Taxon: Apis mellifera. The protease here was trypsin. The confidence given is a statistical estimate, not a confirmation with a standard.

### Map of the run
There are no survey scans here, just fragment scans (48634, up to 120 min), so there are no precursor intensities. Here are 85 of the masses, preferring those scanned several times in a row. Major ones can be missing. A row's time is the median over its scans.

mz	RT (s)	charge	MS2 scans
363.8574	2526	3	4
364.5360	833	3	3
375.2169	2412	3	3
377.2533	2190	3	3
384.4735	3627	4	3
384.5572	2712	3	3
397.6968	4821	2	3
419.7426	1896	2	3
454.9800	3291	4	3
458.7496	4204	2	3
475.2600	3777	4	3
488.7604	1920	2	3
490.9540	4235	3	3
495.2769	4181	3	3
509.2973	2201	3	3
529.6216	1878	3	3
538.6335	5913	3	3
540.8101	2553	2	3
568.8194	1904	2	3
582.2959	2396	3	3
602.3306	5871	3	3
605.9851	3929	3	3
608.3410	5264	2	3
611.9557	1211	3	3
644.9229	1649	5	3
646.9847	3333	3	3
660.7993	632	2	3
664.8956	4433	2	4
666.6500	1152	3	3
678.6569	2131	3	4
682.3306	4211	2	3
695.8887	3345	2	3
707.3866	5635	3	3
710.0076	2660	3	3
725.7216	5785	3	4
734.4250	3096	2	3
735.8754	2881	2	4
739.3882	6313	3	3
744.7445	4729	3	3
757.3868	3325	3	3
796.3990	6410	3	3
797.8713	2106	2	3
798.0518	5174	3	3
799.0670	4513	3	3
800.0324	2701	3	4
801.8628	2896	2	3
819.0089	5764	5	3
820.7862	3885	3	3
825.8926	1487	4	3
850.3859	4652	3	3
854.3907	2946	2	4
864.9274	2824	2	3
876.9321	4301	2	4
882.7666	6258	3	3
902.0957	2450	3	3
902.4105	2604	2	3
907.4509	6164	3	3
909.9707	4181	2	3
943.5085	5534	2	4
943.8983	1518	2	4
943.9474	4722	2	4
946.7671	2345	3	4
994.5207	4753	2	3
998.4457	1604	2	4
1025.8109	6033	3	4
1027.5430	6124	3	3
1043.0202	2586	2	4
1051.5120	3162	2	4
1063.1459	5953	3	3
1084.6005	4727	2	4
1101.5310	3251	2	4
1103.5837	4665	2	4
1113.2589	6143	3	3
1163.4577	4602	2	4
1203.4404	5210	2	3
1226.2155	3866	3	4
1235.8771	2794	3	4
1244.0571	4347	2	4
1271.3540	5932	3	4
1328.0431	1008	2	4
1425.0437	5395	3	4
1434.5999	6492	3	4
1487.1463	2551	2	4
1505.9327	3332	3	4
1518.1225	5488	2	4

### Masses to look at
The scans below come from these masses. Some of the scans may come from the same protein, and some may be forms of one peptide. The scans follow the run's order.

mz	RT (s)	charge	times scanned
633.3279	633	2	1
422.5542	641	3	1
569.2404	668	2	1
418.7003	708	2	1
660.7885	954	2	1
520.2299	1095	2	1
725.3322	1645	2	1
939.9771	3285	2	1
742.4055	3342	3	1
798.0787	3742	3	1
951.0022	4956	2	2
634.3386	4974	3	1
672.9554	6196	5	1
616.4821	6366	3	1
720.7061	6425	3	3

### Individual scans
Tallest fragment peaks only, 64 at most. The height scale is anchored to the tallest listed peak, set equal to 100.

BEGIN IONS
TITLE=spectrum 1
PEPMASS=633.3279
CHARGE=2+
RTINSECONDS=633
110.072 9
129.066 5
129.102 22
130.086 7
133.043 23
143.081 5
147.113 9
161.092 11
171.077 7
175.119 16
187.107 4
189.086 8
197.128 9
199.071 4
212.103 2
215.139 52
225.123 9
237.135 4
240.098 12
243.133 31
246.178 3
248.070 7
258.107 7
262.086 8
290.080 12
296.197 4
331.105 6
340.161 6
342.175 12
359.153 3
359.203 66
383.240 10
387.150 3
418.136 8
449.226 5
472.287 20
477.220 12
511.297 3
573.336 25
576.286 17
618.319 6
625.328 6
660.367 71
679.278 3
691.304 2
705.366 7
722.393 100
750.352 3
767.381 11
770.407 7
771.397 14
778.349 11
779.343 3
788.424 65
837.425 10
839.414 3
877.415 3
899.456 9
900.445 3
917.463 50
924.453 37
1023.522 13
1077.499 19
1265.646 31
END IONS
Possible peptides: {"ELVSDPNQHVK": "confident"}
Assignments: 722.393 -> y6, 215.139 -> a2, 924.453 -> y8, 243.133 -> b2, 1265.646 -> p, 129.102 -> y1-H2O, 576.286 -> internal-PNQHV, 1023.522 -> y9, 477.220 -> internal-PNQH, 837.425 -> y7, 383.240 -> y3, 225.123 -> b2-H2O, 147.113 -> y1, 110.072 -> H immonium, 705.366 -> y6-NH3, 130.086 -> y1-NH3, 340.161 -> internal-PNQ, 246.178 -> y2, 511.297 -> y4
Another precursor seems to contribute: TSC(cam)EQSTLPSR [z=2] - 175.119 -> y1, 189.086 -> b2, 359.203 -> y3, 472.287 -> y4, 573.336 -> y5, 660.367 -> y6, 788.424 -> y7, 917.463 -> y8, 1077.499 -> y9

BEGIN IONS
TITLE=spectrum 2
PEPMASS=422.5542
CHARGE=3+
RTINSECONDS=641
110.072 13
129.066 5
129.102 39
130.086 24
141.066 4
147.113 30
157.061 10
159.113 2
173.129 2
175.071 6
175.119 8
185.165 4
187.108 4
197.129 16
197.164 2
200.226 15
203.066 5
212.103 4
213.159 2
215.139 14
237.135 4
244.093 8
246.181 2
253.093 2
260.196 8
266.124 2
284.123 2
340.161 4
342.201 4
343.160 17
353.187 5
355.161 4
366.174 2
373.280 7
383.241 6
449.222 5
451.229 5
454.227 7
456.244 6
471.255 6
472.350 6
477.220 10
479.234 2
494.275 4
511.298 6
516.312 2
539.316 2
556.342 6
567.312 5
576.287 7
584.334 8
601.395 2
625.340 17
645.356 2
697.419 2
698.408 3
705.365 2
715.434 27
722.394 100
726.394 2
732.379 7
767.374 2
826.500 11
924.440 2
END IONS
Same neutral mass as scan 1, at another charge and at about the same time. Recurring here: that scan's y1, y2, y3, y4 and y6.
Possible peptides: {"ELVSDPNQHVK": "confident"}
Assignments: 722.394 -> y6, 129.102 -> y1-H2O, 147.113 -> y1, 130.086 -> y1-NH3, 625.340 -> y5, 215.139 -> a2, 110.072 -> H immonium, 477.220 -> internal-PNQH, 576.287 -> internal-PNQHV, 383.241 -> y3, 175.071 -> internal-SD-CO, 511.298 -> y4, 353.187 -> y6-NH3²⁺, 203.066 -> internal-SD, 494.275 -> y4-NH3, 212.103 -> internal-PN, 340.161 -> internal-PNQ, 187.108 -> internal-VS, 237.135 -> internal-HV, 342.201 -> b3, 185.165 -> internal-LV-CO, 705.365 -> y6-NH3, 213.159 -> internal-LV, 479.234 -> internal-NQHV, 159.113 -> internal-VS-CO, 246.181 -> y2, 266.124 -> internal-QH

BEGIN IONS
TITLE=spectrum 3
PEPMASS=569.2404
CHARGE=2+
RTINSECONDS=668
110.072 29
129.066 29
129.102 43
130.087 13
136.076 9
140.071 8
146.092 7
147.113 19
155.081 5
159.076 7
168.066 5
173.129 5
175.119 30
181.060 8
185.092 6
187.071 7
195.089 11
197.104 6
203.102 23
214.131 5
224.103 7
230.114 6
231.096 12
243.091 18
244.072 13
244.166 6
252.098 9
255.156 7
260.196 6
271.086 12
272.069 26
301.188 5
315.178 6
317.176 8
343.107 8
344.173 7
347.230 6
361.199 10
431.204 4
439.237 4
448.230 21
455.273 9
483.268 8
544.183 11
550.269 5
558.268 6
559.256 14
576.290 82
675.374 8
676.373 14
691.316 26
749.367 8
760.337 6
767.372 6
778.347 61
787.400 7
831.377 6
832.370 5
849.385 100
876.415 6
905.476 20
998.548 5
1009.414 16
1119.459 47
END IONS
Possible peptides: {"QC(cam)ASDQSWR": "confident"}
Assignments: 849.385 -> y7, 576.290 -> y4, 778.347 -> y6, 175.119 -> y1, 272.069 -> b2-NH3, 691.316 -> y5, 448.230 -> y3, 1009.414 -> y8, 271.086 -> b2-H2O, 544.183 -> b5-H2O, 361.199 -> y2, 343.107 -> b3-NH3, 159.076 -> internal-AS, 344.173 -> y2-NH3, 831.377 -> y7-H2O, 760.337 -> y6-H2O, 431.204 -> y3-NH3

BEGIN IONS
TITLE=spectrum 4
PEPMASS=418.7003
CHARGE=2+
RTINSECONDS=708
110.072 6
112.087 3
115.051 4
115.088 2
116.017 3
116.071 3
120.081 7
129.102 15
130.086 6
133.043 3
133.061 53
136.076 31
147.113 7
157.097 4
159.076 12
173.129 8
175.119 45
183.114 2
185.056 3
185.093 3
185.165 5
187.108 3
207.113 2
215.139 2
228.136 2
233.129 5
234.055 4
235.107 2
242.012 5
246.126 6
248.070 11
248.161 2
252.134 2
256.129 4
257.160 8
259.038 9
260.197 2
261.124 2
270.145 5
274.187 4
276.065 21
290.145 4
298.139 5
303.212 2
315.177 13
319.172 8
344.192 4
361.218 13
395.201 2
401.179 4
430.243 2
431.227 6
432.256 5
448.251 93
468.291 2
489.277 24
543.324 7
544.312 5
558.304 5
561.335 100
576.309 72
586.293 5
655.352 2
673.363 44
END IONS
Possible peptides: {"DC(cam)LSSVR": "confident"}
Assignments: 561.335 -> y5, 448.251 -> y4, 175.119 -> y1, 276.065 -> b2, 361.218 -> y3, 248.070 -> a2, 257.160 -> y2-NH3, 543.324 -> y5-H2O, 431.227 -> y4-NH3, 544.312 -> y5-NH3, 274.187 -> y2, 344.192 -> y3-NH3, 187.108 -> internal-SV, 133.043 -> C(cam) immonium, 112.087 -> R-NH3 immonium, 430.243 -> y4-H2O
Another precursor seems to contribute: YPSGIGSR [z=2] - 261.124 -> b2, 319.172 -> y3, 432.256 -> y4, 489.277 -> y5, 576.309 -> y6, 673.363 -> y7

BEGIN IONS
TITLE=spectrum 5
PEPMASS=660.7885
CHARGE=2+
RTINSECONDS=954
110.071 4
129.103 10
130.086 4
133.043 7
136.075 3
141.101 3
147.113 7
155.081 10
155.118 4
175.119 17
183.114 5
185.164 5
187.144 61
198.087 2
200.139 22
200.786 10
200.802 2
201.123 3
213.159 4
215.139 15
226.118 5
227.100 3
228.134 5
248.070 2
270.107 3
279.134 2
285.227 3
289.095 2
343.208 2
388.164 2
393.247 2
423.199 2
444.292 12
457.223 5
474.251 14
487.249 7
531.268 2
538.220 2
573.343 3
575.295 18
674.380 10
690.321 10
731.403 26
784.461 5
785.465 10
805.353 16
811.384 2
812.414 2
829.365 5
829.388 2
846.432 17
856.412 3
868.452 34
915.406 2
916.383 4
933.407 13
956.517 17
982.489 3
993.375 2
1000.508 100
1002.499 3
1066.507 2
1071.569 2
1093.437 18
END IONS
Possible peptides: {"NLC(cam)QDDTPMAR": "confident"}
Assignments: 200.139 -> a2, 575.295 -> y5, 1093.437 -> y9, 175.119 -> y1, 805.353 -> y7, 474.251 -> y4, 933.407 -> y8, 690.321 -> y6, 133.043 -> C(cam) immonium, 228.134 -> b2, 457.223 -> y4-NH3, 916.383 -> y8-NH3, 538.220 -> y9-H2O²⁺, 388.164 -> b3

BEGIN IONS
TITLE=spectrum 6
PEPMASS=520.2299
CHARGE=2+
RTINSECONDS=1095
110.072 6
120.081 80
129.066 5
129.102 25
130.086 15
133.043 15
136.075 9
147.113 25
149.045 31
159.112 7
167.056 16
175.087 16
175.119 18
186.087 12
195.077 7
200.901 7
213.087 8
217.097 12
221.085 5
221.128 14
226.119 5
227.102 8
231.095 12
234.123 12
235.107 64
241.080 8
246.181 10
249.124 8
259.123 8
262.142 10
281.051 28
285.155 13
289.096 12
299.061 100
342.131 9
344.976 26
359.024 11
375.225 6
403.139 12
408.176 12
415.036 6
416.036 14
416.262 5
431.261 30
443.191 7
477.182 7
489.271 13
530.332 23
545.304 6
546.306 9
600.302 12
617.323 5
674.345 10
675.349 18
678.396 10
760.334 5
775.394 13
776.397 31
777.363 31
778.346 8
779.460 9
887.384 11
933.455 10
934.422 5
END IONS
Possible peptides: {"DFC(cam)QNLDK": "confident"}
Assignments: 120.081 -> F immonium, 235.107 -> a2, 777.363 -> y6, 129.102 -> y1-H2O, 147.113 -> y1, 133.043 -> C(cam) immonium, 130.086 -> y1-NH3, 489.271 -> y4, 600.302 -> y5-NH3, 403.139 -> internal-C(cam)QN, 262.142 -> y2, 375.225 -> y3, 617.323 -> y5, 760.334 -> y6-NH3

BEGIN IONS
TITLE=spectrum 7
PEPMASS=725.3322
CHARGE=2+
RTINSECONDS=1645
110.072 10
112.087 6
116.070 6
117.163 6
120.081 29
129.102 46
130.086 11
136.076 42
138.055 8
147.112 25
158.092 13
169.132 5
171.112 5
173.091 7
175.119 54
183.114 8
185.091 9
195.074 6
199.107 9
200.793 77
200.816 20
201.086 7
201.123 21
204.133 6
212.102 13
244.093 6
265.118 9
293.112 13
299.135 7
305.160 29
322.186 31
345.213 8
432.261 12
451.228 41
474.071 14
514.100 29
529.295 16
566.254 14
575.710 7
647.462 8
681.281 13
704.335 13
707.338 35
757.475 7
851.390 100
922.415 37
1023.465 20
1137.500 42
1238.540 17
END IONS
Possible peptides: {"NPTNTAGLDDFER": "confident"}
Assignments: 851.390 -> y7, 175.119 -> y1, 1137.500 -> y10, 451.228 -> y3, 922.415 -> y8, 120.081 -> F immonium, 1023.465 -> y9, 1238.540 -> y11, 566.254 -> y4, 212.102 -> b2, 681.281 -> y5, 158.092 -> y1-NH3, 199.107 -> internal-PT, 173.091 -> internal-TA, 195.074 -> b2-NH3, 112.087 -> R-NH3 immonium, 171.112 -> internal-GL

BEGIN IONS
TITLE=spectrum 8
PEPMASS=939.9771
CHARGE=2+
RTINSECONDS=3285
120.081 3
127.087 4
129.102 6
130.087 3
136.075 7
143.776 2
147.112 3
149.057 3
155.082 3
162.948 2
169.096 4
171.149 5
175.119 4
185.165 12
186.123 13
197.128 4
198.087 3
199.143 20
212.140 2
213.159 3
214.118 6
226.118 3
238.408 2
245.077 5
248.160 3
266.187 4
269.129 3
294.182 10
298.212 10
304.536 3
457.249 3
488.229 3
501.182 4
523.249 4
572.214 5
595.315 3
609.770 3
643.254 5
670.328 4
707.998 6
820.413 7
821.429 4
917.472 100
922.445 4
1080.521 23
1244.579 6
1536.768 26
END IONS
Possible peptides: {"NVAGPPVYYPPGAAEFTK picked at isotope +1": "fairly confident"}
Assignments: 917.472 -> y9, 1536.768 -> y14, 186.123 -> a2, 294.182 -> internal-PPV, 820.413 -> y8, 136.075 -> Y immonium, 214.118 -> b2, 129.102 -> y1-H2O, 523.249 -> internal-PPGAAE, 127.087 -> internal-GP-CO, 197.128 -> internal-PV, 120.081 -> F immonium, 147.112 -> y1, 130.087 -> y1-NH3, 248.160 -> y2, 595.315 -> y5, 226.118 -> internal-AGP, 155.082 -> internal-GP

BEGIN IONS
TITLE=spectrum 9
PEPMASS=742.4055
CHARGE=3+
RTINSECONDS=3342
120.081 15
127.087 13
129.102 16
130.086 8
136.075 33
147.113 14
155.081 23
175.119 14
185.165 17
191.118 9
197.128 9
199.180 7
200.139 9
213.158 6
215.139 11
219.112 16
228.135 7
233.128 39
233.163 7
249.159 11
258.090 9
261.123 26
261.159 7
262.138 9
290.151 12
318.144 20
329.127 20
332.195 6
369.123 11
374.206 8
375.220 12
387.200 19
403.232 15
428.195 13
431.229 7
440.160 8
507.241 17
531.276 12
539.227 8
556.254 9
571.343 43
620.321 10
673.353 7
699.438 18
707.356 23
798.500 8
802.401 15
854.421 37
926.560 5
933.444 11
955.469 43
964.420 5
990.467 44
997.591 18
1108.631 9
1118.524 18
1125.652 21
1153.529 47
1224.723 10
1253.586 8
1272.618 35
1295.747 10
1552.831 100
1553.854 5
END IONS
Possible peptides: {"IGPYLEPC(cam)AVQAQVKPVLDK": "confident"}
Assignments: 1552.831 -> y14, 571.343 -> y5, 136.075 -> Y immonium, 1125.652 -> y10, 329.127 -> internal-PC(cam)A, 318.144 -> internal-GPY, 997.591 -> y9, 699.438 -> y6, 129.102 -> y1-H2O, 403.232 -> a4, 147.113 -> y1, 428.195 -> internal-PC(cam)AV, 375.220 -> y3, 1295.747 -> y12, 1224.723 -> y11, 1108.631 -> y10-NH3, 262.138 -> y2, 556.254 -> internal-PC(cam)AVQ, 130.086 -> y1-NH3, 374.206 -> internal-PYL, 798.500 -> y7, 431.229 -> b4, 673.353 -> b6, 926.560 -> y8

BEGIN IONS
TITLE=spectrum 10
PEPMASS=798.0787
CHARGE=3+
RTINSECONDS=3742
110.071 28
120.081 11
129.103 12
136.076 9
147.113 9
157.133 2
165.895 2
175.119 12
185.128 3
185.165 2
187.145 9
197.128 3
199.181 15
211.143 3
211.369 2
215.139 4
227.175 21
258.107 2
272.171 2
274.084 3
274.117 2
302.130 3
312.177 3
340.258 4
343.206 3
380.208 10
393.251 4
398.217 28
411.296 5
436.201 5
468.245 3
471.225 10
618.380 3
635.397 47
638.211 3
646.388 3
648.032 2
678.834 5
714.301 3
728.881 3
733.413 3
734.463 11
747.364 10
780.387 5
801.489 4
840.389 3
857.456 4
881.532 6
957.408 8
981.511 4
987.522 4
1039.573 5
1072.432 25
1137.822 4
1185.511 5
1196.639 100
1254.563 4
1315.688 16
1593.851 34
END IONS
Possible peptides: {"TIAAQHSSTDLEEQFVPLIHR": "fairly confident"}
Assignments: 635.397 -> y5, 110.071 -> H immonium, 175.119 -> y1, 734.463 -> y6, 120.081 -> F immonium, 187.145 -> a2, 881.532 -> y7, 215.139 -> b2, 312.177 -> y2, 468.245 -> b5-NH3, 197.128 -> b2-H2O

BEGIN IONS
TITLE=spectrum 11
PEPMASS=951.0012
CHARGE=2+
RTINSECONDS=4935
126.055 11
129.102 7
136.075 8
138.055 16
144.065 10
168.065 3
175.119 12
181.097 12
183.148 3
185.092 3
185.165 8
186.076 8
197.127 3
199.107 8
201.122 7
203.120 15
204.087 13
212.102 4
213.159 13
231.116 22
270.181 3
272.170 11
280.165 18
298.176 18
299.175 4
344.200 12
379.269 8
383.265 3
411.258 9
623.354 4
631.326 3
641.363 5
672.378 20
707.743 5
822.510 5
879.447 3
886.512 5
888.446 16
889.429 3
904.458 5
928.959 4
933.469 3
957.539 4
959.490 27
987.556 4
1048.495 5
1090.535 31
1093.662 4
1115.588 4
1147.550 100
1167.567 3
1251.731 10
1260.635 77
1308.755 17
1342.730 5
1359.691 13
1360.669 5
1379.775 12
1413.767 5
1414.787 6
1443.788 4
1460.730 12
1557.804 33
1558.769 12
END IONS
Possible peptides: {"VMLPTVLGMATDNVANVR": "confident"}
Assignments: 1147.550 -> y11, 1260.635 -> y12, 1557.804 -> y15, 1090.535 -> y10, 959.490 -> y9, 231.116 -> b2, 672.378 -> y6, 280.165 -> internal-PTV-H2O, 298.176 -> internal-PTV, 888.446 -> y8, 203.120 -> a2, 213.159 -> internal-VL, 1359.691 -> y13, 175.119 -> y1, 181.097 -> internal-PT-H2O, 344.200 -> b3, 411.258 -> internal-LPTV, 199.107 -> internal-PT, 185.165 -> internal-VL-CO, 201.122 -> internal-TV, 641.363 -> b6, 623.354 -> b6-H2O, 270.181 -> internal-VLG

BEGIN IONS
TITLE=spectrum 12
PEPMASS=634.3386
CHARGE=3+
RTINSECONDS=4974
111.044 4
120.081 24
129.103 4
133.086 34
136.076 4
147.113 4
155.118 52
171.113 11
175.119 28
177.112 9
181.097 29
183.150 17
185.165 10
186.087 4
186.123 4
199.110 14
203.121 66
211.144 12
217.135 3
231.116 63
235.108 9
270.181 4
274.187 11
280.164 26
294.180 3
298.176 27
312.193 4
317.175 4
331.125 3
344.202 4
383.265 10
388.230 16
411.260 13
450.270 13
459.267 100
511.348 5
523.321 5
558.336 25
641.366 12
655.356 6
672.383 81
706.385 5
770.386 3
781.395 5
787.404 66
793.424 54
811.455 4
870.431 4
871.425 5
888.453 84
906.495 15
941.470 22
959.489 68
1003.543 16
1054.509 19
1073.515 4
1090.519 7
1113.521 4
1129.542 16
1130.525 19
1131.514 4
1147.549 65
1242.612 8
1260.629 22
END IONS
Same neutral mass as scan 11, at another charge. The peaks in common include that scan's b6, y1, y6, y8, y9, y10, y11 and y12.
Possible peptides: {"VMLPTVLGMATDNVANVR": "confident"}
Assignments: 459.267 -> y4, 888.453 -> y8, 672.383 -> y6, 959.489 -> y9, 203.121 -> a2, 787.404 -> y7, 1147.549 -> y11, 231.116 -> b2, 175.119 -> y1, 298.176 -> internal-PTV, 280.164 -> internal-PTV-H2O, 558.336 -> y5, 941.470 -> y9-H2O, 1260.629 -> y12, 1130.525 -> y11-NH3, 183.150 -> internal-LP-CO, 1129.542 -> y11-H2O, 388.230 -> y3, 411.260 -> internal-LPTV, 641.366 -> b6, 211.144 -> internal-LP, 274.187 -> y2, 171.113 -> internal-LG, 1090.519 -> y10, 655.356 -> y6-NH3, 871.425 -> y8-NH3, 344.202 -> b3, 270.181 -> internal-VLG, 312.193 -> internal-LPT, 186.087 -> internal-AN, 294.180 -> internal-LPT-H2O, 331.125 -> internal-TDN

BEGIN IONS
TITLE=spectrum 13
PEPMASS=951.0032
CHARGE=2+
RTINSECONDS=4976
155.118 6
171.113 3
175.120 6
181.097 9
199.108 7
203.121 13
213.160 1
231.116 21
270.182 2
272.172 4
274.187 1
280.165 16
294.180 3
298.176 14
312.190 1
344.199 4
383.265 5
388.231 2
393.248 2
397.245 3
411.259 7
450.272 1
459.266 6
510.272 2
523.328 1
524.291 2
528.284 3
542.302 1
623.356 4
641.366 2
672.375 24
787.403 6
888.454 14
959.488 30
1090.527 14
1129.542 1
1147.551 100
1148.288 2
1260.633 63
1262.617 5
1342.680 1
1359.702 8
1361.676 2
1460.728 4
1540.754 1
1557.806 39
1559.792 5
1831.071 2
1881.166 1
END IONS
The same neutral mass as scan 12, in a different charge state and at about the same time. Recurring here: scan 12's y4, y6, y7, y8, y9, y10, y11 and y12.
Possible peptides: {"VMLPTVLGMATDNVANVR": "confident"}
Assignments: 1147.551 -> y11, 1260.633 -> y12, 1557.806 -> y15, 959.488 -> y9, 672.375 -> y6, 231.116 -> b2, 280.165 -> internal-PTV-H2O, 888.454 -> y8, 298.176 -> internal-PTV, 1090.527 -> y10, 203.121 -> a2, 181.097 -> internal-PT-H2O, 1359.702 -> y13, 199.108 -> internal-PT, 411.259 -> internal-LPTV, 175.120 -> y1, 787.403 -> y7, 459.266 -> y4, 623.356 -> b6-H2O, 344.199 -> b3, 294.180 -> internal-LPT-H2O, 171.113 -> internal-LG, 524.291 -> b5-H2O, 641.366 -> b6, 388.231 -> y3, 270.182 -> internal-VLG, 542.302 -> b5, 312.190 -> internal-LPT, 1129.542 -> y11-H2O, 274.187 -> y2, 1342.680 -> y13-NH3, 213.160 -> internal-VL

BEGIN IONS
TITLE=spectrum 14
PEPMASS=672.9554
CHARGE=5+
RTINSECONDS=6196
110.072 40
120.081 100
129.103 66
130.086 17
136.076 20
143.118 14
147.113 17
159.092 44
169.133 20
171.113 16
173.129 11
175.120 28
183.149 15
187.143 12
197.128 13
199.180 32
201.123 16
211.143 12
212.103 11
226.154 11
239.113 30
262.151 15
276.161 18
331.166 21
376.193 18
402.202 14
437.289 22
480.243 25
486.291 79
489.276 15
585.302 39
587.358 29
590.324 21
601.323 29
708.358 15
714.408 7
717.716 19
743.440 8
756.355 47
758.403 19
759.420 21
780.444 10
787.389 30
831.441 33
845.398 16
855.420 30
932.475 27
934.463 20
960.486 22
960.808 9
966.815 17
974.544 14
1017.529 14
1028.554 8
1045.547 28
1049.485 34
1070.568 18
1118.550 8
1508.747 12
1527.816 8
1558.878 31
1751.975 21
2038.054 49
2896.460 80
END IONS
Possible peptides: no confident match
Part of the spectrum fits: FVEPPDAVLDFWDPIEK [z=3] - 147.113 -> y1, 486.291 -> y4, 601.323 -> y5, 756.355 -> b7, 855.420 -> b8, 934.463 -> y7

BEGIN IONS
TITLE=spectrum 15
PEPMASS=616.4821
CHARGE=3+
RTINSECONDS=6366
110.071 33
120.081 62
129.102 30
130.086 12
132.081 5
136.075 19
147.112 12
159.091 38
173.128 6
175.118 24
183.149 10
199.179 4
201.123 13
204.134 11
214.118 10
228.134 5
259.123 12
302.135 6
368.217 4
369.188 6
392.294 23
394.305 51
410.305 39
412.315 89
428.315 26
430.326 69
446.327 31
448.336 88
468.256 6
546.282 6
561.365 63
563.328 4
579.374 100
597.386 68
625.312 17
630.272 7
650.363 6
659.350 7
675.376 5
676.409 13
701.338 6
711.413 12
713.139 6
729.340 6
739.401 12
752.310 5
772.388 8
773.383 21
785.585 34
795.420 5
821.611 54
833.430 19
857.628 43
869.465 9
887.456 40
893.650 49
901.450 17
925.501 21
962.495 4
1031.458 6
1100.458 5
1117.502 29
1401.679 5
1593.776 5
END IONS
Possible peptides: no peptide assigned

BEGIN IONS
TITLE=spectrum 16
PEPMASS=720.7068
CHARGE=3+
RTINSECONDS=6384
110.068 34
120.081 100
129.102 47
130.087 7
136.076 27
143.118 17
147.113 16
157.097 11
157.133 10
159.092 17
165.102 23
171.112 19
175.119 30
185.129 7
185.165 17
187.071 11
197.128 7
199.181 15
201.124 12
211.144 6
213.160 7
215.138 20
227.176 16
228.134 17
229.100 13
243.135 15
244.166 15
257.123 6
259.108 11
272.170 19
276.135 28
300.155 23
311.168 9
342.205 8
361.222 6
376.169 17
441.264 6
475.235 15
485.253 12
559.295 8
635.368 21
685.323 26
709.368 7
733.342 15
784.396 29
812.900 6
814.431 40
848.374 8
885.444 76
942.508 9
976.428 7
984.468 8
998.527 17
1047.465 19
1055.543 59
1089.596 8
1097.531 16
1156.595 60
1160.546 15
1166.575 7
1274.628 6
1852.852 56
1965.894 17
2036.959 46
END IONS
Possible peptides: {"ADLIPMFVILAQDEQDSVR": "confident"}
Assignments: 120.081 -> F immonium, 175.119 -> y1, 300.155 -> b3, 1047.465 -> y9, 1160.546 -> y10, 733.342 -> y6, 187.071 -> b2, 848.374 -> y7, 976.428 -> y8, 361.222 -> y3

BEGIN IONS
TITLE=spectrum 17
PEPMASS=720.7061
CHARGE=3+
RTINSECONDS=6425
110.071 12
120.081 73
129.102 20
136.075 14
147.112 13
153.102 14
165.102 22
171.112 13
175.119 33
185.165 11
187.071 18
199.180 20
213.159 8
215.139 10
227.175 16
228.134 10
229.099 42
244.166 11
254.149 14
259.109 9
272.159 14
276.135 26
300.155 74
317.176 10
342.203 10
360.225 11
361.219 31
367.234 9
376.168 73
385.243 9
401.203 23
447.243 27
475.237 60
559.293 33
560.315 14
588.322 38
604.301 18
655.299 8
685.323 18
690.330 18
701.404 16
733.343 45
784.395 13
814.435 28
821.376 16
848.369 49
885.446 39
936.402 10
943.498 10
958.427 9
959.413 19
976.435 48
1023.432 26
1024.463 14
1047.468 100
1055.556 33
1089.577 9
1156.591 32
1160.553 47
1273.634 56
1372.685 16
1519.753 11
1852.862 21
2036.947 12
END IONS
Same precursor as scan 16. Shared peaks include that scan's b3, y1, y3, y6, y7, y8, y9 and y10.
Possible peptides: {"ADLIPMFVILAQDEQDSVR": "confident"}
Assignments: 1047.468 -> y9, 300.155 -> b3, 120.081 -> F immonium, 376.168 -> internal-PMF, 475.237 -> internal-PMFV, 1273.634 -> y11, 848.369 -> y7, 976.435 -> y8, 1160.553 -> y10, 733.343 -> y6, 229.099 -> internal-PM, 588.322 -> internal-PMFVI, 175.119 -> y1, 361.219 -> y3, 199.180 -> internal-LI-CO, 959.413 -> y8-NH3, 604.301 -> y5, 187.071 -> b2, 701.404 -> internal-PMFVIL, 227.175 -> internal-LI, 272.159 -> a3, 185.165 -> internal-VI-CO, 360.225 -> internal-FVI, 342.203 -> internal-DLI, 958.427 -> y8-H2O, 213.159 -> internal-VI
Another precursor seems to contribute: DGAGPSGLLQQISDMMGAQGAR [z=3] - 559.293 -> y6, 655.299 -> b8, 690.330 -> y7, 821.376 -> y8, 936.402 -> y9, 1023.432 -> y10

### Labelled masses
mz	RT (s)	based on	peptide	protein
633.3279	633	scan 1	ELVSDPNQHVK	Protein phosphatase PP2A regulatory subunit A (A0A7M7GPT1)
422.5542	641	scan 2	ELVSDPNQHVK	Protein phosphatase PP2A regulatory subunit A (A0A7M7GPT1)
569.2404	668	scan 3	QC(cam)ASDQSWR	Protein phosphatase PP2A regulatory subunit A (A0A7M7GPT1)
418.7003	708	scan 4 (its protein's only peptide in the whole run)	DC(cam)LSSVR	Uncharacterized protein LOC100576174 (A0A7M7GA54) (rests on one peptide)
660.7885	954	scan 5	NLC(cam)QDDTPMAR	Protein phosphatase PP2A regulatory subunit A (A0A7M7GPT1)
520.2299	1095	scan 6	DFC(cam)QNLDK	Protein phosphatase PP2A regulatory subunit A (A0A7M7GPT1)
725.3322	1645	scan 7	NPTNTAGLDDFER	cAMP-dependent protein kinase (A0A7M7R3P7)
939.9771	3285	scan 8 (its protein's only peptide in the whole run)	NVAGPPVYYPPGAAEFTK picked at isotope +1	Proteoglycan 4 isoform X1 (A0A7M7MVM5) (rests on one peptide)
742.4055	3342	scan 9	IGPYLEPC(cam)AVQAQVKPVLDK	Protein phosphatase PP2A regulatory subunit A (A0A7M7GPT1)
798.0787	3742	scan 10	TIAAQHSSTDLEEQFVPLIHR	Protein phosphatase PP2A regulatory subunit A (A0A7M7GPT1)
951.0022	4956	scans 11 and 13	VMLPTVLGMATDNVANVR	Protein phosphatase PP2A regulatory subunit A (A0A7M7GPT1)
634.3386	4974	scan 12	VMLPTVLGMATDNVANVR	Protein phosphatase PP2A regulatory subunit A (A0A7M7GPT1)
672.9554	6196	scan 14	unknown	-
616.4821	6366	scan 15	unknown	-
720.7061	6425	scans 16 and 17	ADLIPMFVILAQDEQDSVR	Protein phosphatase PP2A regulatory subunit A (A0A7M7GPT1)

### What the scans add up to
- Scans 1, 2, 3, 5, 6, 9, 10, 11, 12, 13, 16 and 17: 8 peptides of Protein phosphatase PP2A regulatory subunit A (726088, A0A7M7GPT1). These scans cover residues 116-136, 174-184, 205-223, 252-260, 310-317, 334-344, 522-539 and 549-568 of its 590 residues.